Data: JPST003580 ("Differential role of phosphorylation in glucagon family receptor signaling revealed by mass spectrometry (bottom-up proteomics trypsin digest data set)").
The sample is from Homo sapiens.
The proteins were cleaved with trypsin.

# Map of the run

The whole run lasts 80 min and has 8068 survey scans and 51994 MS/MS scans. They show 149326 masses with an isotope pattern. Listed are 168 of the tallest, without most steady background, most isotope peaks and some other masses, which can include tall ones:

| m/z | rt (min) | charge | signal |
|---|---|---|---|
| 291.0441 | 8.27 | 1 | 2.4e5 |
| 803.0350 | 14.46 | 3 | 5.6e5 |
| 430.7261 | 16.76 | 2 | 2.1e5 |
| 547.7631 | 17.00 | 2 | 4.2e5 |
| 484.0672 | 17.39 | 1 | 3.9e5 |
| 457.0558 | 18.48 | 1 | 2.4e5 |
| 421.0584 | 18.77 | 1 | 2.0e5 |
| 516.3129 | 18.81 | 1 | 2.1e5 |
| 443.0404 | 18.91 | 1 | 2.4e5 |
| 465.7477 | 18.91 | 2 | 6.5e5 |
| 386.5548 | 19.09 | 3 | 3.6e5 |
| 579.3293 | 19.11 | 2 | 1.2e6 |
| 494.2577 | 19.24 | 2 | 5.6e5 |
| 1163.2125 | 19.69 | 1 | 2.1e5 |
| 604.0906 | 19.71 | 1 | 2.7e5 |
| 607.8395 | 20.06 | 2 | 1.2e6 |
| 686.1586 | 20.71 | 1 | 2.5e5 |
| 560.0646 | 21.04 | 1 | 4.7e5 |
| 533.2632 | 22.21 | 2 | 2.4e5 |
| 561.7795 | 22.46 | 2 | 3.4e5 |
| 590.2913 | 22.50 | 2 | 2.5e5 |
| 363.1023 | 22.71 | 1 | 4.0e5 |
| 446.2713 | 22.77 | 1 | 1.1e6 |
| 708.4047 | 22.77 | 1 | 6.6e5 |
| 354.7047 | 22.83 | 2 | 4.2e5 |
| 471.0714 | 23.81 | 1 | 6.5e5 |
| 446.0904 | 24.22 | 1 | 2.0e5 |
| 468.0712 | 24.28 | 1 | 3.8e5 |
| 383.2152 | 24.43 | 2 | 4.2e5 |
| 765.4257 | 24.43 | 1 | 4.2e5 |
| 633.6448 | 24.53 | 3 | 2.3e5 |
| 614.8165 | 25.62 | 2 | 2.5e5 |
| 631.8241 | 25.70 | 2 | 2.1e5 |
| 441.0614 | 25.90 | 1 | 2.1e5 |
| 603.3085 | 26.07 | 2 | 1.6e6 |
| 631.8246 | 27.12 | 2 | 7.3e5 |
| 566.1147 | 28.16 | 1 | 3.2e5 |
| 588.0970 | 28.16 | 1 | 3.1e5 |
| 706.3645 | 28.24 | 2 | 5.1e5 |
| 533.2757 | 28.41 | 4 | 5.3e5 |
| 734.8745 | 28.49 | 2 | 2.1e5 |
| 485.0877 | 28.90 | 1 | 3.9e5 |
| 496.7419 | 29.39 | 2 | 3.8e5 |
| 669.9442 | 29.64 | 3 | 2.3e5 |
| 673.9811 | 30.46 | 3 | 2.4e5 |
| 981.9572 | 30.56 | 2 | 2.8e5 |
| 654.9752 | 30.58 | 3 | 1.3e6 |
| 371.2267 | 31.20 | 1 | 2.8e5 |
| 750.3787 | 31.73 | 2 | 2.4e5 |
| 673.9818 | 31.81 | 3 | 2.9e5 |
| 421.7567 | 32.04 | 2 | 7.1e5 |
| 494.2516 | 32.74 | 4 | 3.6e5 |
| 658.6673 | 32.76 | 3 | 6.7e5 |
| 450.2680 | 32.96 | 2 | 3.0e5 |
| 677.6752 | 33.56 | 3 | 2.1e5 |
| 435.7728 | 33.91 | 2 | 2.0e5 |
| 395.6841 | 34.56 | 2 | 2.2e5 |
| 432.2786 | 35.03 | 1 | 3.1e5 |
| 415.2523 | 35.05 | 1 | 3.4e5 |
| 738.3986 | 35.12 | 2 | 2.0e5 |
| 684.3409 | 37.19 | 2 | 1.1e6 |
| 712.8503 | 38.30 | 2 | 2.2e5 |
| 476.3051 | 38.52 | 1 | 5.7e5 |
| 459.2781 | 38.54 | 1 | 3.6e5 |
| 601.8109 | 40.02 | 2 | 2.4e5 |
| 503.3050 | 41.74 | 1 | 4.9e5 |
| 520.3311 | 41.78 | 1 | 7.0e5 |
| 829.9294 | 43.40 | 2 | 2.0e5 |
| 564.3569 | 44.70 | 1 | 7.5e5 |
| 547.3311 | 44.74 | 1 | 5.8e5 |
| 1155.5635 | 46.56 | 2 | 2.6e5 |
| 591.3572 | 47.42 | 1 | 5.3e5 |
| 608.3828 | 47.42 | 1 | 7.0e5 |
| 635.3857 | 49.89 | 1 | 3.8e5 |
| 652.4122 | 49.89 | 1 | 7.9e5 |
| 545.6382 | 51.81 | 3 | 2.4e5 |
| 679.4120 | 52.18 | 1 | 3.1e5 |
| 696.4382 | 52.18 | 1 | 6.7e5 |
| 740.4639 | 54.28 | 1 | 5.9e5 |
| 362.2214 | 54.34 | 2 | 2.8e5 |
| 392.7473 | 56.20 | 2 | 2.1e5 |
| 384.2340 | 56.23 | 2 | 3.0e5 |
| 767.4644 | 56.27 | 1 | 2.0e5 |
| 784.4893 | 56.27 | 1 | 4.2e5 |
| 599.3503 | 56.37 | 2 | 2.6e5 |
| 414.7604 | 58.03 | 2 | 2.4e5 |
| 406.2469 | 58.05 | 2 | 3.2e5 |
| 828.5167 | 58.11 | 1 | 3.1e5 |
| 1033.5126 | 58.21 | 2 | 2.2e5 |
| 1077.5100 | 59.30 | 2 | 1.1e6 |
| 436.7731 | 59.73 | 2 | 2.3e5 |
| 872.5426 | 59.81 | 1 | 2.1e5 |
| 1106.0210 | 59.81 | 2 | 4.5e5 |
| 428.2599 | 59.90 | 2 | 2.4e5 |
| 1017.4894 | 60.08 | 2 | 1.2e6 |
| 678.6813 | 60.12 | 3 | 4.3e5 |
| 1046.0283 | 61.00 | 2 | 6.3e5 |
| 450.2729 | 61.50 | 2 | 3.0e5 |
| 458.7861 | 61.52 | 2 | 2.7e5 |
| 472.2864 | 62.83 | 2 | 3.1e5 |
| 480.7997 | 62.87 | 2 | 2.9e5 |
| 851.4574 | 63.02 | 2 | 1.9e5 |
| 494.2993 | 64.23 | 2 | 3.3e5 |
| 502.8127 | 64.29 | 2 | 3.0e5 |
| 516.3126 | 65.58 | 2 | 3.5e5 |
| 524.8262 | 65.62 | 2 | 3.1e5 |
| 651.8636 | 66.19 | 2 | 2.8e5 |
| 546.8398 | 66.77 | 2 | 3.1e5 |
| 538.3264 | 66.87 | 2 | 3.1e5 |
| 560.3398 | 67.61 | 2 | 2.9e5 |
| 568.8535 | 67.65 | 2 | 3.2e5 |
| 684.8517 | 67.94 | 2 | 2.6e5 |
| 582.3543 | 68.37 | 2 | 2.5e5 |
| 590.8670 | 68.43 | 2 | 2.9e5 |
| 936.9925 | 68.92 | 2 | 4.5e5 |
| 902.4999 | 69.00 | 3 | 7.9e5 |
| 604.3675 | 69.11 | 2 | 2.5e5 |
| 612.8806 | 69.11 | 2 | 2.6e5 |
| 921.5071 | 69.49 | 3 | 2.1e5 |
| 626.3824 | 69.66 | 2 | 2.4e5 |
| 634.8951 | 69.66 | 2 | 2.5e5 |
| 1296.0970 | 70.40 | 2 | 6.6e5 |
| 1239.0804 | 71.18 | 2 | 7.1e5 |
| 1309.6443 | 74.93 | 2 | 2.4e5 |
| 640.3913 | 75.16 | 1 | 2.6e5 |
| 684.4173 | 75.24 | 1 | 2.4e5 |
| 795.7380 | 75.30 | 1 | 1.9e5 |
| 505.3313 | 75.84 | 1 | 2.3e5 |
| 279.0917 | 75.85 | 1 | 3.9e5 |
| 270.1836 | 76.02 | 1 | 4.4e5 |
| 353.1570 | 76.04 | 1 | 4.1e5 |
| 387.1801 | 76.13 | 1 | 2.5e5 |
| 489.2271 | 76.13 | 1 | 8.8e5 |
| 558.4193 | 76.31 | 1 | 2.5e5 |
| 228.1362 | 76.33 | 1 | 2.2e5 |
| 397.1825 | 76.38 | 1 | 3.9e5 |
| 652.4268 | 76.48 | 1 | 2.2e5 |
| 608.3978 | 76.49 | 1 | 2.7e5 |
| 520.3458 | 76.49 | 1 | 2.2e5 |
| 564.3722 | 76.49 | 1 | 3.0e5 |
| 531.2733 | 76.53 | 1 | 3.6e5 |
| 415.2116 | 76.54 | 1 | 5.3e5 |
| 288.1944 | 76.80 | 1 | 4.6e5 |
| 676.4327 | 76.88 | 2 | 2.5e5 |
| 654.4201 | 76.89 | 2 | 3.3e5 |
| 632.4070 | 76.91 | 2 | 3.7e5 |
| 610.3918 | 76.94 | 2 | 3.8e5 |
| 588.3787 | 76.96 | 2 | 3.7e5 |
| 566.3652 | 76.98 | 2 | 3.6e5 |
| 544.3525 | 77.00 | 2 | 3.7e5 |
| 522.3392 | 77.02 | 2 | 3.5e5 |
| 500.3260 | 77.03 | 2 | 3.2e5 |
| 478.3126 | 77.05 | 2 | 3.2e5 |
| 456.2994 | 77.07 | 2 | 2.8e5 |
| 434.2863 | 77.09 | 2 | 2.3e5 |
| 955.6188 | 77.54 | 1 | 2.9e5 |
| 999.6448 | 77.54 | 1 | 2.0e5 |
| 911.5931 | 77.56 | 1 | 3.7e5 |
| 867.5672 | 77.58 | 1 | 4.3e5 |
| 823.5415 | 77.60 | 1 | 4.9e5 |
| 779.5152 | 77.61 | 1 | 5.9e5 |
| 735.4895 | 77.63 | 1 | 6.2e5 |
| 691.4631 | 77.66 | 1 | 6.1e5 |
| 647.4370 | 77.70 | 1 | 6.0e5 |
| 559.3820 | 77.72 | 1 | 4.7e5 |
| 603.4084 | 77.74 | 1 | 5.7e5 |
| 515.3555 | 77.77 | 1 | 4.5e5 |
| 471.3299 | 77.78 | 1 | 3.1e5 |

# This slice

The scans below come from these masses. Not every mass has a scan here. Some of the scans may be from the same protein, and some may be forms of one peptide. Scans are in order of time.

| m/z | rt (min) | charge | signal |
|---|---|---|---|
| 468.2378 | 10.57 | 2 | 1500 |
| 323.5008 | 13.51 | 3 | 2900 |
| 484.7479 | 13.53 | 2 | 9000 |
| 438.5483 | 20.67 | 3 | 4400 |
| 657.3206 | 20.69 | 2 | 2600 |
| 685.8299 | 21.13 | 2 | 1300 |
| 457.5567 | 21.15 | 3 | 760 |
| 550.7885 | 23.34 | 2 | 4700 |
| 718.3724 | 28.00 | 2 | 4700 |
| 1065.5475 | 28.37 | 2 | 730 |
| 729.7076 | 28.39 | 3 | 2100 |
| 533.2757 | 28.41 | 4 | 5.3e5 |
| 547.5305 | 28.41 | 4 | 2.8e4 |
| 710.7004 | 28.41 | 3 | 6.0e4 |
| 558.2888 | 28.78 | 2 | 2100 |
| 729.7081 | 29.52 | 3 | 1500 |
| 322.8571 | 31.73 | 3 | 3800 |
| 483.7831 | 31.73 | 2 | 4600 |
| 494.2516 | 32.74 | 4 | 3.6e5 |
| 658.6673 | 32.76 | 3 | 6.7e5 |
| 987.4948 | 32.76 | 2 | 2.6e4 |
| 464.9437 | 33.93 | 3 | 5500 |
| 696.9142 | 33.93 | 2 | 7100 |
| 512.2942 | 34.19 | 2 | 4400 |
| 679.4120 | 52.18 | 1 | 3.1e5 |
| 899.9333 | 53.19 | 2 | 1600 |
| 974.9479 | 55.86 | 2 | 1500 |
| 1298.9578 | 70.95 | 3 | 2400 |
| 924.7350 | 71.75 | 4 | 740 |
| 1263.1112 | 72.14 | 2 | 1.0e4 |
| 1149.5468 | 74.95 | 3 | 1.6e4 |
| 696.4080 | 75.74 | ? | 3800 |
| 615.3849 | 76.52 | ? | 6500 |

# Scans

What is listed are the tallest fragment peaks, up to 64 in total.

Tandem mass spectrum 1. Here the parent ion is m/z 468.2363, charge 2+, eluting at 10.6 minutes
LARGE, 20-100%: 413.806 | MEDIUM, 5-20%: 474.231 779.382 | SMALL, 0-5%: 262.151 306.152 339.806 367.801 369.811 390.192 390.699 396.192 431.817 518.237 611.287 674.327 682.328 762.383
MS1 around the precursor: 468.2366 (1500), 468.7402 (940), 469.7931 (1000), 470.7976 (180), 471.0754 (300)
Candidate: [Carbamidomethyl]-VPAHPDSR (0.85)
Fragment ions:
- y2, 262.151
- y5++, 306.152
- y7++, 390.192
- y4, 474.231
- y5, 611.287
- b6, 674.327
- y6, 682.328
- y7, 779.382

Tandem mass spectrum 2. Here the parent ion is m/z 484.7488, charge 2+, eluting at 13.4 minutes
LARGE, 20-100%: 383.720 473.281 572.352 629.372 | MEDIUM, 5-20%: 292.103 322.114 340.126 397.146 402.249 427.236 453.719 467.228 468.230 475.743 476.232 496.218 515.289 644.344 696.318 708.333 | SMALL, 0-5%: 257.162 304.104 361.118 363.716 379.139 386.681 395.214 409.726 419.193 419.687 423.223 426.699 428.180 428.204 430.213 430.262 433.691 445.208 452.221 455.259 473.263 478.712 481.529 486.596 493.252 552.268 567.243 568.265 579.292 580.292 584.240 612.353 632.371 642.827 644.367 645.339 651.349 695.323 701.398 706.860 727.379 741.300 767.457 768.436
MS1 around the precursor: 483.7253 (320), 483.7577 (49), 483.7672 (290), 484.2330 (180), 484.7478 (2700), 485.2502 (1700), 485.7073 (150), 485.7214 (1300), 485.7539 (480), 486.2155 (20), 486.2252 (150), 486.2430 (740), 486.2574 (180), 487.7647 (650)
Candidate: DSHGVAQVR (0.99)
Fragment ions:
- y2-NH3, 257.162
- b3-H2O, 322.114
- b3, 340.126
- b4-H2O, 379.139
- y7++, 383.720
- b4, 397.146
- y3, 402.249
- y8++, 427.236
- y4, 473.281
- precursor-H2O++, 475.743
- precursor-NH3++, 476.232
- b5, 496.218
- b6, 567.243
- y5, 572.352
- y6-NH3, 612.353
- y6, 629.372
- b7, 695.323

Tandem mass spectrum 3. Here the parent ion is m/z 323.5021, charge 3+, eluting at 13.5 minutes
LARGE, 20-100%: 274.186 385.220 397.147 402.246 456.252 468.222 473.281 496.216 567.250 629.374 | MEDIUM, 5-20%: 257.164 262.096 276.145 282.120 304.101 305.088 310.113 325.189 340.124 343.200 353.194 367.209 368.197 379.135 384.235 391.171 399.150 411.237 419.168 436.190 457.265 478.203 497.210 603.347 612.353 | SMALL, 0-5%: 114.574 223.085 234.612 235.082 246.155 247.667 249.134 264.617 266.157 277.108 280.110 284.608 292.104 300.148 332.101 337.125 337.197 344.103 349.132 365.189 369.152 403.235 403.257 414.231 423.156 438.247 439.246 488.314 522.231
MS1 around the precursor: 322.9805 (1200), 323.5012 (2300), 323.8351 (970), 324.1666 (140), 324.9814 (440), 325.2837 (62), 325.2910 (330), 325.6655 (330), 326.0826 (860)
Same neutral mass as scan 2, at another charge and at about the same time. Shared peaks include that scan's b3, b4, b5, b6, y3, y4 and y6.
Candidate: DSHGVAQVR (0.99)
Fragment ions:
- y2-NH3, 257.164
- y2, 274.186
- int SHG, 282.120
- b3, 340.124
- a4, 369.152
- b4-H2O, 379.135
- y3-H2O, 384.235
- y3-NH3, 385.220
- b4, 397.147
- y3, 402.246
- y4-NH3, 456.252
- a5, 468.222
- y4, 473.281
- b5-H2O, 478.203
- b5, 496.216
- b6, 567.250
- y6-NH3, 612.353
- y6, 629.374

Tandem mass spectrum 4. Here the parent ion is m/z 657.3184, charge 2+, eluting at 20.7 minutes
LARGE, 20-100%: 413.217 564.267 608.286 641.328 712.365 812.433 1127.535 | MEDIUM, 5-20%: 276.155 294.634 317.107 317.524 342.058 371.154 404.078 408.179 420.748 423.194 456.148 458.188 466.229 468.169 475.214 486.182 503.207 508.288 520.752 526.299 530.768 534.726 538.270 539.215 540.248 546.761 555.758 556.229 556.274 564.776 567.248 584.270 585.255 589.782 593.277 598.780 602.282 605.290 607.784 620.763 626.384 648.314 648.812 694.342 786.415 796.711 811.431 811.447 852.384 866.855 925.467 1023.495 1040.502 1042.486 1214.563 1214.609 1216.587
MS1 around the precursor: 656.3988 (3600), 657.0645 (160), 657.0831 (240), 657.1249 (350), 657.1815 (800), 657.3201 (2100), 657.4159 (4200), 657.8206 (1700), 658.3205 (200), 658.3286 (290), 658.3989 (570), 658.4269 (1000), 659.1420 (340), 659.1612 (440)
Candidate: VSSDNVADLHEK (0.99)
Fragment ions:
- y2, 276.155
- int SDN, 317.107
- b4-H2O, 371.154
- y3, 413.217
- a5, 475.214
- b5-NH3, 486.182
- b5, 503.207
- y4-H2O, 508.288
- y9++, 520.752
- y4, 526.299
- y10-NH3++, 555.758
- y10++, 564.267
- b11++, 584.270
- b6-NH3, 585.255
- y11-H2O++, 598.780
- b6, 602.282
- y11++, 607.784
- y5, 641.328
- precursor-H2O++, 648.314
- precursor-NH3++, 648.812
- y6-H2O, 694.342
- y6, 712.365
- y7, 811.431
- y8, 925.467
- y9, 1040.502
- y10, 1127.535
- y11, 1214.563

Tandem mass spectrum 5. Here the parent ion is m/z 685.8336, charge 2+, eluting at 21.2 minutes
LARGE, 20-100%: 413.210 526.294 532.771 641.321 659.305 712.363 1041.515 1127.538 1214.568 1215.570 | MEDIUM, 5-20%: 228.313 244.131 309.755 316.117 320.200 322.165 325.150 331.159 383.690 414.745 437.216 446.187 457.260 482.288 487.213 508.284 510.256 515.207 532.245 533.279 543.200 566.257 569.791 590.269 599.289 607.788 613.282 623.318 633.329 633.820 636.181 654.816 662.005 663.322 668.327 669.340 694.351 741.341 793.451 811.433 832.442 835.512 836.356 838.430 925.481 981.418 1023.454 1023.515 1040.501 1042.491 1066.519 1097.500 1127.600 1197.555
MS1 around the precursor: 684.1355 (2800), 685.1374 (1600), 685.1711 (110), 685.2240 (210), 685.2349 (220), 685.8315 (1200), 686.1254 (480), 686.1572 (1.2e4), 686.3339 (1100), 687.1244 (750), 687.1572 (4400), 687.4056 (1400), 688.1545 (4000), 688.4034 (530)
Against scan 4, the neutral mass is about 57.03 Da heavier. Recurring here: scan 4's y5, y6, y7, y8, y9, y10, y11 and y11++. Shifted by that mass: scan 4's b6 to 659.305.
Candidate: [Carbamidomethyl]-VSSDNVADLHEK (0.85)
Fragment ions:
- b2, 244.131
- b3, 331.159
- y3, 413.210
- int ADLH, 437.216
- b4, 446.187
- y4-H2O, 508.284
- y4, 526.294
- b5-NH3, 543.200
- y11++, 607.788
- y5-H2O, 623.318
- y5, 641.321
- b6, 659.305
- y6-H2O, 694.351
- y6, 712.363
- y7, 811.433
- y8, 925.481
- y9-NH3, 1023.454
- y9, 1040.501
- y10, 1127.538
- y11-NH3, 1197.555
- y11, 1214.568
- y11 M+1, 1215.570

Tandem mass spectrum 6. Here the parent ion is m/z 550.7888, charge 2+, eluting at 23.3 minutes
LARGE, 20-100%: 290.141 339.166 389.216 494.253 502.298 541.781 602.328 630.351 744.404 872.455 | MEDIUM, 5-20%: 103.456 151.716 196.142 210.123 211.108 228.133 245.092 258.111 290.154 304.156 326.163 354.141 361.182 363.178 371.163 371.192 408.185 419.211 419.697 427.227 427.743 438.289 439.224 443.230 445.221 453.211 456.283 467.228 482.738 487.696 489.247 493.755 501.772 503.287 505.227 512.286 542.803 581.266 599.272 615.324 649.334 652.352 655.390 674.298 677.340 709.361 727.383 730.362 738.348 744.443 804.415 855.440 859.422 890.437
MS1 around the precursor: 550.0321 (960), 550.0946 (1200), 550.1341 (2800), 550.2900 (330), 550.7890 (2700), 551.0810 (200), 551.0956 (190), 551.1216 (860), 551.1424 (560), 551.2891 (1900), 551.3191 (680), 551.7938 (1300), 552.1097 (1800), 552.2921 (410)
Candidate: EVQNQLVDR (0.90)
Fragment ions:
- b2-H2O, 211.108
- int VQ, 228.133
- y2, 290.141
- b3-H2O, 339.166
- int QNQ, 371.163
- y3, 389.216
- b4-H2O, 453.211
- y4, 502.298
- precursor-H2O++, 541.781
- b5-H2O, 581.266
- b5, 599.272
- y5, 630.351
- y6-NH3, 727.383
- y6, 744.404
- y7-NH3, 855.440
- y7, 872.455

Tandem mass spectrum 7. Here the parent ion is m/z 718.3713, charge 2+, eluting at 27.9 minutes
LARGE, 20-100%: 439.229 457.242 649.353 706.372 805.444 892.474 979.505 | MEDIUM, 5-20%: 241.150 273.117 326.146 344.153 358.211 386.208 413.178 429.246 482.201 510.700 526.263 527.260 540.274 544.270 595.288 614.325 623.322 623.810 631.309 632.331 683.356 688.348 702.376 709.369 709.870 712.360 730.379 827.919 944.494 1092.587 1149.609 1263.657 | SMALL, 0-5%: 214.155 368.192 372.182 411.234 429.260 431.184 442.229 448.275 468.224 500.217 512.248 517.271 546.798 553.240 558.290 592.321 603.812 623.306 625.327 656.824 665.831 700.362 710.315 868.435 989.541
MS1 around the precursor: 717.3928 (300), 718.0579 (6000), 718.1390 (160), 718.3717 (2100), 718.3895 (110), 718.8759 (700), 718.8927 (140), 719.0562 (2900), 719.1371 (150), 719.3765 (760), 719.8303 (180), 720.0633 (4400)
Candidate: ATGGGLSSVGGGSSTIK (0.99)
Fragment ions:
- int TGGG, 273.117
- b5-H2O, 326.146
- b5, 344.153
- a6, 429.246
- b6-H2O, 439.229
- y4, 448.275
- b6, 457.242
- b7-H2O, 526.263
- b7, 544.270
- y12++, 546.798
- y6, 592.321
- y14++, 603.812
- y15-H2O++, 623.322
- y15-NH3++, 623.810
- b8, 631.309
- y15++, 632.331
- y7, 649.353
- a9, 702.376
- y8, 706.372
- precursor-H2O++, 709.369
- precursor-NH3++, 709.870
- b9-H2O, 712.360
- b9, 730.379
- y9, 805.444
- y10, 892.474
- y11, 979.505
- y12, 1092.587
- y13, 1149.609
- y15, 1263.657

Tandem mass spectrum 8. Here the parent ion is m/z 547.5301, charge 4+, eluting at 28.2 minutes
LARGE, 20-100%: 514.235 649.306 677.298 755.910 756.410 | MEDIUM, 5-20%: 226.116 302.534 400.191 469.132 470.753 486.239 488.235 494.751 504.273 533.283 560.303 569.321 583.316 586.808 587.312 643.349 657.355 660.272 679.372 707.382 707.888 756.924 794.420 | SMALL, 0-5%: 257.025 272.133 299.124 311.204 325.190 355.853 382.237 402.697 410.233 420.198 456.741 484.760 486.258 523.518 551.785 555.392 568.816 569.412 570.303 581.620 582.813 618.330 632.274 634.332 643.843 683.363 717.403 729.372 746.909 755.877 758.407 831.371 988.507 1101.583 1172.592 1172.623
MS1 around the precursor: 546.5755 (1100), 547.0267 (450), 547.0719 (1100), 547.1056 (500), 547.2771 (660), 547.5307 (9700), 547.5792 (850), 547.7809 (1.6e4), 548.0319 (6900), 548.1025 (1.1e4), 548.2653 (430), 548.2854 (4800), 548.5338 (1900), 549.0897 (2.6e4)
Candidate: RDQNYPGAIAIH[Carbamidomethyl]HPNVAEK (0.85); alternatively RDQNYPGAIAIHH[Carbamidomethyl]PNVAEK (0.05)
Fragment ions (top candidate):
- int PGA, 226.116
- b2, 272.133
- b3, 400.191
- y8-NH3++, 486.239
- y8++, 494.751
- y14+++, 504.273
- b4, 514.235
- y5, 560.303
- y10++, 586.808
- y10++ M+1, 587.312
- y11++, 643.349
- a5, 649.306
- y6, 657.355
- b5-NH3, 660.272
- b5, 677.298
- y13++, 707.382
- y13++ M+1, 707.888
- y14-H2O++, 746.909
- y14++, 755.910
- y14++ M+1, 756.410
- y7, 794.420
- b7, 831.371
- y8, 988.507
- y9, 1101.583
- y10, 1172.623

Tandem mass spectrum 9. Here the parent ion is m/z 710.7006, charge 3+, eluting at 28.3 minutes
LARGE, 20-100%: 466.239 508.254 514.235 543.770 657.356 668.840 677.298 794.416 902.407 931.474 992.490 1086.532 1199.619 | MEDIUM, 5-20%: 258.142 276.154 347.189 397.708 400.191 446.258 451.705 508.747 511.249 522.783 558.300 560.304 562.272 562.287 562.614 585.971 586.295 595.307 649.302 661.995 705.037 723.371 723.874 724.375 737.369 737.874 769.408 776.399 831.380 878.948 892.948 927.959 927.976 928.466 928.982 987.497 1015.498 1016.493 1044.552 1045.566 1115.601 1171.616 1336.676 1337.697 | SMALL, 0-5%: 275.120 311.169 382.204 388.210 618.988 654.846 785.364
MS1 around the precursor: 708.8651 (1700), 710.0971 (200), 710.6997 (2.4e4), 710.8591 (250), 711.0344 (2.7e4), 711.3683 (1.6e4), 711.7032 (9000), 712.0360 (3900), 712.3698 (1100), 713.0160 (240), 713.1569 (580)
Compared with scan 8, this peptide measures about 57.01 Da lighter. Recurring here: scan 8's b3, b4, b5, b7, y5, y6 and y7. Moved by the same mass, divided by the ion's charge: scan 8's y8++ to 466.239, y9 to 1044.552, y10 to 1115.601, y10++ to 558.300.
Candidate: RDQNYPGAIAIHHPNVAEK (0.99)
Fragment ions:
- y2-H2O, 258.142
- y2, 276.154
- int PNV, 311.169
- y3, 347.189
- int IHH, 388.210
- y7++, 397.708
- b3, 400.191
- y4, 446.258
- b8++, 451.705
- y8++, 466.239
- b9++, 508.254
- int PNVAE, 511.249
- b4, 514.235
- y9++, 522.783
- b10++, 543.770
- y10++, 558.300
- y5, 560.304
- a5, 649.302
- y6, 657.356
- b12++, 668.840
- b5, 677.298
- b13++, 737.369
- b13++ M+1, 737.874
- y7-H2O, 776.399
- y7, 794.416
- b7, 831.380
- b8, 902.407
- b17++, 927.976
- y8, 931.474
- y18++, 987.497
- b18++, 992.490
- b9, 1015.498
- b9 M+1, 1016.493
- y9, 1044.552
- b10, 1086.532
- y10, 1115.601
- a11, 1171.616
- b11, 1199.619
- b12, 1336.676

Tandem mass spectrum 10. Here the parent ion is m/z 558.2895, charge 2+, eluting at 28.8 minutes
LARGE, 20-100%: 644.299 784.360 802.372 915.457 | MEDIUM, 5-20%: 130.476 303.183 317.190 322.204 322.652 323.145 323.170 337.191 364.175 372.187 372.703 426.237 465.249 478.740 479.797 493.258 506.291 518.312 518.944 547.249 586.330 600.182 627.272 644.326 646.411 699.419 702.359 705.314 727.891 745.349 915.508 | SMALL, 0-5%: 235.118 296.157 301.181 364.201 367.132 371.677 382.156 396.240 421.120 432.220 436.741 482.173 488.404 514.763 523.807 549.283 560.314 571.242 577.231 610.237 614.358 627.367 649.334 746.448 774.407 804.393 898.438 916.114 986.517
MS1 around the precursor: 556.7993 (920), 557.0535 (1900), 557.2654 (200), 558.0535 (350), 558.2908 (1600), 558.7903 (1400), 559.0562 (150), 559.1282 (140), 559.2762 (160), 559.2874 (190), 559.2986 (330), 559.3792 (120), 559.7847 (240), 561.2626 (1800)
Candidate: SGLLTPDEQR (0.50); alternatively SGLLTDPEQR (0.20)
Fragment ions (top candidate):
- y2, 303.183
- y5++, 322.652
- y6-H2O++, 364.175
- y3, 432.220
- y4, 547.249
- precursor-H2O++, 549.283
- y5-NH3, 627.272
- y5, 644.299
- y6, 745.349

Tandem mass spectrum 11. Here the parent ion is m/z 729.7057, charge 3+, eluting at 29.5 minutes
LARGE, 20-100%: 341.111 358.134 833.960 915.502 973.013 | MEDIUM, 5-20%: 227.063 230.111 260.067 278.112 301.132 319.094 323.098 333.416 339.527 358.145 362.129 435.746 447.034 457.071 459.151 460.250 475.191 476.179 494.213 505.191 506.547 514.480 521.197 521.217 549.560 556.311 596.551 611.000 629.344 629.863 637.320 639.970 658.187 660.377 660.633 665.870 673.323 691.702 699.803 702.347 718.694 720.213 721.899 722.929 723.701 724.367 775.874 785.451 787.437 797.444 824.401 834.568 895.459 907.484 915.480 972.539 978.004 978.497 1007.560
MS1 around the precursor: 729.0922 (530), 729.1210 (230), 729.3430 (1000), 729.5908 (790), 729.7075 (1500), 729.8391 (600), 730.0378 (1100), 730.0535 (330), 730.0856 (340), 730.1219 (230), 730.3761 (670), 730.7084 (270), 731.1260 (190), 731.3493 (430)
Candidate: DQNYPGAIAIH[Carbamidomethyl]HPNVAEKR (0.10); alternatively DQNYPGAIAIHH[Carbamidomethyl]PNVAEKR (0.10); alternatively DQNYPGAIAIHHPNVAE[Carbamidomethyl]KR (0.10)
Fragment ions (top candidate):
- b2-NH3, 227.063
- b3-NH3, 341.111
- b3, 358.134
- b4, 521.197
- y10++, 629.344
- precursor-H2O+++, 723.701
- y15++, 833.960
- y16++, 915.502

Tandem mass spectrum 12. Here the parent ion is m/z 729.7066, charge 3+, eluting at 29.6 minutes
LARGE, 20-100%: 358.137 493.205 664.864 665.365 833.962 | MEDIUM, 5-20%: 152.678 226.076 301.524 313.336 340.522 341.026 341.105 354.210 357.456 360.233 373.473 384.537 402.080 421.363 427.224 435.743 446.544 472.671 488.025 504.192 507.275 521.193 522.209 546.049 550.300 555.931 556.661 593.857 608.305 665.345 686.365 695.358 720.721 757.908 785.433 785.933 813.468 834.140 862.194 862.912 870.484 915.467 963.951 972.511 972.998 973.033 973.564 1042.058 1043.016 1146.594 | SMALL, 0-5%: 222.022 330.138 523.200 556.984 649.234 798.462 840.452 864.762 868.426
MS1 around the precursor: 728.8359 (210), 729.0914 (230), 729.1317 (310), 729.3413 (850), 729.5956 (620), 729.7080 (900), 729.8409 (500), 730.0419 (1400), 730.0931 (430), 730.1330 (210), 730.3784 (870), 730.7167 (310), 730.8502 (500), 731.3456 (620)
Candidate: DQNYPGAIAIHHPNVAEK[Carbamidomethyl]R (0.25); alternatively DQNYPGAIAIHHPNVAE[Carbamidomethyl]KR (0.10)
Fragment ions (top candidate):
- a3, 330.138
- b3-NH3, 341.105
- b3, 358.137
- y2, 360.233
- y7-NH3++, 427.224
- y7++, 435.743
- a4, 493.205
- b4, 521.193
- y11++, 664.864
- y11++ M+1, 665.365
- y14++, 785.433
- y15++, 833.962
- y7, 870.484
- y17++, 972.511

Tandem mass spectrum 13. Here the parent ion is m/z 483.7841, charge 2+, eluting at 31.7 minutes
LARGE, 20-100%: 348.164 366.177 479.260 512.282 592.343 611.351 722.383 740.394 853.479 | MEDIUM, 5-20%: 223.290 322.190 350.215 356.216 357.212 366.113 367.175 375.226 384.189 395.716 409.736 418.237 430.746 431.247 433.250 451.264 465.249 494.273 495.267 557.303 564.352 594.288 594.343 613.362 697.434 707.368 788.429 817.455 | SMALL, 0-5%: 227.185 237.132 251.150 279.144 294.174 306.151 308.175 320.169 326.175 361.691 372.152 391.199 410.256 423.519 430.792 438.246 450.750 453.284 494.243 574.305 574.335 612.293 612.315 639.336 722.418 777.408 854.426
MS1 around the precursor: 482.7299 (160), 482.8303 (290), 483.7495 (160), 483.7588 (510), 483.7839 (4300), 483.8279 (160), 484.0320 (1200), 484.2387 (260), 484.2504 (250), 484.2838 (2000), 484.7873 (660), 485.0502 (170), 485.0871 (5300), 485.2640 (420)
Candidate: ILEVHIDK (0.98)
Fragment ions:
- int HI, 251.150
- int EVH-H2O, 348.164
- int VHI, 350.215
- b3, 356.216
- y3-H2O, 357.212
- y6-H2O++, 361.691
- int EVH, 366.177
- y3, 375.226
- y7-H2O++, 418.237
- int VHID, 465.249
- int LEVH, 479.260
- y4-H2O, 494.273
- y4, 512.282
- a5, 564.352
- b5-H2O, 574.335
- b5, 592.343
- y5, 611.351
- y6-H2O, 722.383
- y6, 740.394
- y7, 853.479

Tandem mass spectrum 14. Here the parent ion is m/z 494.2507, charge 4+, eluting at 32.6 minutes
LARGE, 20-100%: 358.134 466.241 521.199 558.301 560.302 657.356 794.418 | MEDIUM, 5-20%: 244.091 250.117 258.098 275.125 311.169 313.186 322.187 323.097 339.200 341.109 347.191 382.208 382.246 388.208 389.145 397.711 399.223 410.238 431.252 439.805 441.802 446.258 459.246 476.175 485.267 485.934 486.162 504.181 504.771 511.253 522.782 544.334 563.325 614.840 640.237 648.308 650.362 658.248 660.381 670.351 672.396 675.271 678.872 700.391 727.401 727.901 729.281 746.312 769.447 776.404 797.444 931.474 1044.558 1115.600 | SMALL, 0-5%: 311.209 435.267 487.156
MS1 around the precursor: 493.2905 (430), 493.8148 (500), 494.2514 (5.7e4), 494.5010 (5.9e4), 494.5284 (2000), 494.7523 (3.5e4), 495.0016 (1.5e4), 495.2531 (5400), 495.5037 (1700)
Relative to scan 9, the neutral mass is about 156.11 Da lighter. Recurring here: scan 9's y7, y7++, y8, y8++, y9, y9++, y10 and y10++. Moved by the same mass: scan 9's b3 to 244.091 (b2 here), b4 to 358.134 (b3 here), b5 to 521.199 (b4 here), b7 to 675.271 (b6 here), b8 to 746.312 (b7 here).
Candidate: DQNYPGAIAIHHPNVAEK (0.99)
Fragment ions:
- b2, 244.091
- int HH, 275.125
- int PNV, 311.169
- int GAIA, 313.186
- int AIH, 322.187
- int PGAI, 339.200
- b3-NH3, 341.109
- y3, 347.191
- b3, 358.134
- int PNVA, 382.208
- int IHH, 388.208
- y7++, 397.711
- y11+++, 410.238
- y4, 446.258
- int AIHH, 459.246
- y8++, 466.241
- y14+++, 485.267
- int PNVAE, 511.253
- b4, 521.199
- y9++, 522.782
- y10++, 558.301
- y5, 560.302
- y11++, 614.840
- y12++, 650.362
- y6, 657.356
- b6-NH3, 658.248
- y13-NH3++, 670.351
- b6, 675.271
- y13++, 678.872
- y14++, 727.401
- y14++ M+1, 727.901
- b7-NH3, 729.281
- b7, 746.312
- y7-H2O, 776.404
- y7, 794.418
- y8, 931.474
- y9, 1044.558
- y10, 1115.600

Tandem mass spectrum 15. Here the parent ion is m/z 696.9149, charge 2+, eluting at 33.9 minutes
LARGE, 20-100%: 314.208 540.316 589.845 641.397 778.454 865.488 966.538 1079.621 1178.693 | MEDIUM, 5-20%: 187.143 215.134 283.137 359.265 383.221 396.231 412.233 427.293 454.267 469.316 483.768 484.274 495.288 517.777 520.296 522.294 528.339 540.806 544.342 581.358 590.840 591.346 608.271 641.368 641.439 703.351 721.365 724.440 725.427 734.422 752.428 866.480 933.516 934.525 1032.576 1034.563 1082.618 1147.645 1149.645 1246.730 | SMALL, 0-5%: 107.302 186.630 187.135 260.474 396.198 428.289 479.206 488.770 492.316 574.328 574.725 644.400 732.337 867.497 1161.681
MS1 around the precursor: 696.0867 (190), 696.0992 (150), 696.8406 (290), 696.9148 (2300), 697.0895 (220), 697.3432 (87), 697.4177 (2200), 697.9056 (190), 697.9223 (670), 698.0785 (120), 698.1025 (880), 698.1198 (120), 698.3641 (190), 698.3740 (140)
Candidate: TIVITSHPGQIVK (0.99)
Fragment ions:
- a2, 187.143
- b3, 314.208
- y3, 359.265
- b4, 427.293
- y4-H2O, 469.316
- y9++, 483.768
- int PGQIV, 495.288
- b10++, 517.777
- b5, 528.339
- y10++, 540.316
- y5, 544.342
- b11++, 574.328
- y11++, 589.845
- y6, 641.397
- a7, 724.440
- b7-H2O, 734.422
- b7, 752.428
- y7, 778.454
- y8, 865.488
- y9, 966.538
- b10, 1034.563
- y10, 1079.621
- b11, 1147.645
- y11-NH3, 1161.681
- y11, 1178.693
- b12, 1246.730

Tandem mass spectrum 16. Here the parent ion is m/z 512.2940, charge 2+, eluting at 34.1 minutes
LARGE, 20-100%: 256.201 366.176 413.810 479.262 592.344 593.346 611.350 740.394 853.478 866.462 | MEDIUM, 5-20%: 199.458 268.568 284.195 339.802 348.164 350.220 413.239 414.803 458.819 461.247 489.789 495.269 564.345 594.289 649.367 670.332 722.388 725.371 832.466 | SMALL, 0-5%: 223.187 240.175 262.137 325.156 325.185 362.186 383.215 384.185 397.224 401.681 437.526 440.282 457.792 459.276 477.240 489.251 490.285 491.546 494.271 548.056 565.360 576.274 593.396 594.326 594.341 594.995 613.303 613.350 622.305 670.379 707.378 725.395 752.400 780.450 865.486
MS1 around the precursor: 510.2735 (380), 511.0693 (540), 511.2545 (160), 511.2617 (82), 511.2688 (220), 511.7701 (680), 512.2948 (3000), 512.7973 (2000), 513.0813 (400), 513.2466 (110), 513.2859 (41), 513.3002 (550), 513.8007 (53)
Relative to scan 13, the neutral mass is about 57.02 Da heavier. The peaks in common include scan 13's y5, y6 and y7. Shifted by that mass: scan 13's b3 to 413.239, b5 to 649.367.
Candidate: [Carbamidomethyl]-ILEVHIDK (0.85)
Fragment ions:
- a2, 256.201
- y2, 262.137
- b2, 284.195
- b5++, 325.185
- int EVH-H2O, 348.164
- int VHI, 350.220
- y6-NH3++, 362.186
- int EVH, 366.176
- b3, 413.239
- int LEVH, 479.262
- y4-H2O, 494.271
- y5-H2O, 593.346
- y5-NH3, 594.326
- y5, 611.350
- b5, 649.367
- y6-H2O, 722.388
- y6, 740.394
- y7, 853.478

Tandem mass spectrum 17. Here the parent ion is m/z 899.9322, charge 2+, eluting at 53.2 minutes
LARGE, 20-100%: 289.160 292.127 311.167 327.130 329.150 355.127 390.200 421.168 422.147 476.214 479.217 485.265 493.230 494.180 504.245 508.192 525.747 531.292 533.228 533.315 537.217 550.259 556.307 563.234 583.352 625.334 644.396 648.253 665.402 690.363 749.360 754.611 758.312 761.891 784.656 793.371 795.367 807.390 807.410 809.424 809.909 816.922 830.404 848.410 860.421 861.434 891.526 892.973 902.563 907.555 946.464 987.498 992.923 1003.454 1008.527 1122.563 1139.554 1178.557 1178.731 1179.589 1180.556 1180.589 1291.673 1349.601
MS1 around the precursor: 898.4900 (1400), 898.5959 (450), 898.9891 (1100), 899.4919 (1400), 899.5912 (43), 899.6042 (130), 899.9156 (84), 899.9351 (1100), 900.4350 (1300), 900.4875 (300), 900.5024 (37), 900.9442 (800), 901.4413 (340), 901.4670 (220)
Candidate: YQESLGNTVFELENR (0.90)
Fragment ions:
- y2, 289.160
- b2, 292.127
- b3, 421.168
- b4, 508.192
- y4, 531.292
- y6, 807.390
- b10, 1139.554
- y10, 1178.557
- y11, 1291.673

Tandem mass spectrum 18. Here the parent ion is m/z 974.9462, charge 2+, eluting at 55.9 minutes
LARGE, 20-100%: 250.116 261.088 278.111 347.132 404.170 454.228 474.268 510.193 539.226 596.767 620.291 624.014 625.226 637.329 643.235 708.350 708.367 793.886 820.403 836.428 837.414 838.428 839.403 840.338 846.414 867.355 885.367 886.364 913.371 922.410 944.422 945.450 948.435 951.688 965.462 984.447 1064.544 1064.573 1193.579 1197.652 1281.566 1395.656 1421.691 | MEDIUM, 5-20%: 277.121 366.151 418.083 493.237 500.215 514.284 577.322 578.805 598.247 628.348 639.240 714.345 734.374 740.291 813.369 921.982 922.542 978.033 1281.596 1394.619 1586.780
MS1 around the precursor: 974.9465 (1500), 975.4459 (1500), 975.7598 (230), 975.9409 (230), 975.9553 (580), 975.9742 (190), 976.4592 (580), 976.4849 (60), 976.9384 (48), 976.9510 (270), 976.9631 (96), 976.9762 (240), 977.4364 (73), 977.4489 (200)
Candidate: [Carbamidomethyl]-GYSYDLEVEQAYDLAR (0.60)
Fragment ions:
- a2, 250.116
- b2, 278.111
- b3-H2O, 347.132
- y4, 474.268
- b4-H2O, 510.193
- b5-H2O, 625.226
- y5, 637.329
- b5, 643.235
- y6, 708.367
- y7, 836.428
- b7-H2O, 867.355
- b7, 885.367
- b7 M+1, 886.364
- y8-NH3, 948.435
- y8, 965.462
- y9, 1064.544
- y10, 1193.579
- y12, 1421.691

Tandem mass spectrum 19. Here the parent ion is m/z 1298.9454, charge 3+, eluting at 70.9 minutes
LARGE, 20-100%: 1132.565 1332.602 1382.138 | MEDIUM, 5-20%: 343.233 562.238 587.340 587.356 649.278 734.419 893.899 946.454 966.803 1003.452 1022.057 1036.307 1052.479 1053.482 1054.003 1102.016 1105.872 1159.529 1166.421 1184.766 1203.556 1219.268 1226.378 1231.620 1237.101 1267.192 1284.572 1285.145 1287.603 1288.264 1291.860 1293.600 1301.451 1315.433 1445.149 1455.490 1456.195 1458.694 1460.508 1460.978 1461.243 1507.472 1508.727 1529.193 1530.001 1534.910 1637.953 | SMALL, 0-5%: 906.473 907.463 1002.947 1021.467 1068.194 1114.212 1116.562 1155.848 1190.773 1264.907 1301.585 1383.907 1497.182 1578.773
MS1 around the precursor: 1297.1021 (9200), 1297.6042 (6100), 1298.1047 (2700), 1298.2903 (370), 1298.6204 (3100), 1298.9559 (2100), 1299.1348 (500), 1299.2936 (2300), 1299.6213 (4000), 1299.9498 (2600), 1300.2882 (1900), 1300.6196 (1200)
Candidate: ALEWVGHTIC[Carbamidomethyl]NDFQDAFVVDSC[Carbamidomethyl]VVPEGDFPFPVK (0.90)
Fragment ions:
- y3, 343.233
- y5, 587.356
- y6, 734.419
- b15++, 893.899
- y8, 906.473
- b17++, 1002.947
- b17++ M+1, 1003.452
- b18++, 1052.479
- b19++, 1102.016
- y10, 1132.565
- b20++, 1159.529
- y11, 1231.620
- b23++, 1332.602
- b24++, 1382.138

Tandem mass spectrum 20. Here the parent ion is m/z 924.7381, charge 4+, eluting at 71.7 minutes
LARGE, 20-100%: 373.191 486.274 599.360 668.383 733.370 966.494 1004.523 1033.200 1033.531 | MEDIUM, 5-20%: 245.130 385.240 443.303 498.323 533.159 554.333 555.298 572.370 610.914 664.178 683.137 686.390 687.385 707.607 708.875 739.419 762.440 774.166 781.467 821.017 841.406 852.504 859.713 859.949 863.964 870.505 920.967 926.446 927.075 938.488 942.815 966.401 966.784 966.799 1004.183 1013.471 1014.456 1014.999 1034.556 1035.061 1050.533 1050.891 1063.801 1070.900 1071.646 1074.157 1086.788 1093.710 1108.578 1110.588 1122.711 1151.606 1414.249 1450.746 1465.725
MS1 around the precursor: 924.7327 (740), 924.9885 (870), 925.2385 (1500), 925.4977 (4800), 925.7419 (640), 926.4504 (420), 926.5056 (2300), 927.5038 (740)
Candidate: IMQLISIAPENLQHDIITSLPEILGDSQHADVGK (0.90)
Fragment ions:
- b2, 245.130
- b3, 373.191
- b4, 486.274
- b5, 599.360
- b6-H2O, 668.383
- b6, 686.390
- y14++, 733.370
- b7-H2O, 781.467
- y8, 841.406
- b8-H2O, 852.504
- b8, 870.505
- y26+++, 942.815
- y27+++, 966.494
- y28+++, 1004.183
- y28+++ M+1, 1004.523
- y10, 1013.471
- y29+++, 1033.200
- y29+++ M+1, 1033.531
- y30+++, 1070.900
- y31+++, 1108.578
- y14, 1465.725

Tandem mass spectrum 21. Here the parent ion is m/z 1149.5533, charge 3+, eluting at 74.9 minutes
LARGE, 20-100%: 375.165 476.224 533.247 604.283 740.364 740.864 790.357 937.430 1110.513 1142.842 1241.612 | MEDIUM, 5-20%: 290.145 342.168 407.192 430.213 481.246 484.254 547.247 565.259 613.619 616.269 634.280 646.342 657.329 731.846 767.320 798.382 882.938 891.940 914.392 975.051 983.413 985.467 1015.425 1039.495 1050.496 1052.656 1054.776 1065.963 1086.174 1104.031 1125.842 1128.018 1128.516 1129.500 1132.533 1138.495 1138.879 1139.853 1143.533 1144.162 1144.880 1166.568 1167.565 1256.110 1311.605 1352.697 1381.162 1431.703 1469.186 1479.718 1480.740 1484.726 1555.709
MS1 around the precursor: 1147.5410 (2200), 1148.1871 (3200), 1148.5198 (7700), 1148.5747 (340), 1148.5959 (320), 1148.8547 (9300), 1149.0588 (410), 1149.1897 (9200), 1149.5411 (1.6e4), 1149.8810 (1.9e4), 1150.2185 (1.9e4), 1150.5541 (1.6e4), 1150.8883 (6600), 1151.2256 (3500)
Candidate: [Carbamidomethyl]-ATYATSDFTLLELNNAANPAFNLFWAGWDR (0.70)
Fragment ions:
- y2, 290.145
- b3-H2O, 375.165
- y3, 476.224
- y4, 533.247
- b5-H2O, 547.247
- b5, 565.259
- y5, 604.283
- b6-H2O, 634.280
- y12-NH3++, 731.846
- y12++, 740.364
- y12++ M+1, 740.864
- b7, 767.320
- y6, 790.357
- b8, 914.392
- y7, 937.430
- b9, 1015.425
- y8, 1050.496
- b10-H2O, 1110.513
- b10, 1128.516
- precursor-H2O+++, 1143.533
- b11, 1241.612
- y10, 1311.605
- y12, 1479.718

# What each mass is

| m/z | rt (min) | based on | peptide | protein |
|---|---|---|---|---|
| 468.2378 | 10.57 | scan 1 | [Carbamidomethyl]-VPAHPDSR | CIAO1 |
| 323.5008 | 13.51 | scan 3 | DSHGVAQVR | RPS13 |
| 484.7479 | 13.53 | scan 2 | DSHGVAQVR | RPS13 |
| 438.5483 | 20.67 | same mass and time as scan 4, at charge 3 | VSSDNVADLHEK | PSMB5 |
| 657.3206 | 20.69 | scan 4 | VSSDNVADLHEK | PSMB5 |
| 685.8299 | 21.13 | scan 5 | [Carbamidomethyl]-VSSDNVADLHEK | PSMB5 |
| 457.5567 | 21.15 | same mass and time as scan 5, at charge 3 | [Carbamidomethyl]-VSSDNVADLHEK | PSMB5 |
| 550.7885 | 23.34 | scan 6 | EVQNQLVDR | - |
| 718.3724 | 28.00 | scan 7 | ATGGGLSSVGGGSSTIK | KRT6B (or a close relative), a contaminant |
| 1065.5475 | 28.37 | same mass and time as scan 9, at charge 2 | RDQNYPGAIAIHHPNVAEK | Protease 1 (P15636) of Achromobacter lyticus, a contaminant |
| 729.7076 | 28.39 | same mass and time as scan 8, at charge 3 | RDQNYPGAIAIH[Carbamidomethyl]HPNVAEK (site uncertain) | Protease 1 (P15636) of Achromobacter lyticus, a contaminant |
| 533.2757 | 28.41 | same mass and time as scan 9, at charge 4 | RDQNYPGAIAIHHPNVAEK | Protease 1 (P15636) of Achromobacter lyticus, a contaminant |
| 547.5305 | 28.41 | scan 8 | RDQNYPGAIAIH[Carbamidomethyl]HPNVAEK (site uncertain) | Protease 1 (P15636) of Achromobacter lyticus, a contaminant |
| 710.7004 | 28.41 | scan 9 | RDQNYPGAIAIHHPNVAEK | Protease 1 (P15636) of Achromobacter lyticus, a contaminant |
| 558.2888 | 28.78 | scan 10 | SGLLTPDEQR (uncertain) | - |
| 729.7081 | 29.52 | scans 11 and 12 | DQNYPGAIAIHHPNVAEK[Carbamidomethyl]R (only a guess) | Protease 1 (P15636) of Achromobacter lyticus, a contaminant, if the peptide is right |
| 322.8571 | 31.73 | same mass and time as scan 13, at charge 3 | ILEVHIDK | DNAJA1 |
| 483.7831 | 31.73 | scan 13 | ILEVHIDK | DNAJA1 |
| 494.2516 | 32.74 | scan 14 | DQNYPGAIAIHHPNVAEK | Protease 1 (P15636) of Achromobacter lyticus, a contaminant |
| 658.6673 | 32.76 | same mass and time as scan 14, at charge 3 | DQNYPGAIAIHHPNVAEK | Protease 1 (P15636) of Achromobacter lyticus, a contaminant |
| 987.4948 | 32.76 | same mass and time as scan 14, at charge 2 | DQNYPGAIAIHHPNVAEK | Protease 1 (P15636) of Achromobacter lyticus, a contaminant |
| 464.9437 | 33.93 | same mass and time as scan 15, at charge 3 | TIVITSHPGQIVK | DNAJA1 |
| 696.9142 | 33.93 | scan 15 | TIVITSHPGQIVK | DNAJA1 |
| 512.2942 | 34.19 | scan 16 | [Carbamidomethyl]-ILEVHIDK | DNAJA1 |
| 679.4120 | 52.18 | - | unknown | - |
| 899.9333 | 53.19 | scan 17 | YQESLGNTVFELENR | PJA2 |
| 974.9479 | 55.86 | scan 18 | [Carbamidomethyl]-GYSYDLEVEQAYDLAR (uncertain) | PSMB5, if the peptide is right |
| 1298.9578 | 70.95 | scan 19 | ALEWVGHTIC[Carbamidomethyl]NDFQDAFVVDSC[Carbamidomethyl]VVPEGDFPFPVK | FANCD2 |
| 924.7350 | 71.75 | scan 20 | IMQLISIAPENLQHDIITSLPEILGDSQHADVGK | FANCD2 |
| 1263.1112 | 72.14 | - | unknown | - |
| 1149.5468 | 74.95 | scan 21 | [Carbamidomethyl]-ATYATSDFTLLELNNAANPAFNLFWAGWDR (uncertain) | Protease 1 (P15636) of Achromobacter lyticus, a contaminant, if the peptide is right |
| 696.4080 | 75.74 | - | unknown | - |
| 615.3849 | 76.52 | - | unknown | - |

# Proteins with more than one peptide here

- Scans 8, 9 and 14: 2 peptides of Protease 1 (P15636, Achromobacter lyticus), a common contaminant. These scans cover residues 342-360 of its 653 residues. Scans 11, 12 and 21 may belong here too.
- Scans 13, 15 and 16: 2 peptides of DnaJ homolog subfamily A member 1 (DNAJA1, P31689). These scans cover residues 207-214 and 284-296 of its 397 residues.
- Scans 19 and 20: 2 peptides of Fanconi anemia group D2 protein (FANCD2, Q9BXW9). These scans cover residues 196-229 and 648-681 of its 1451 residues.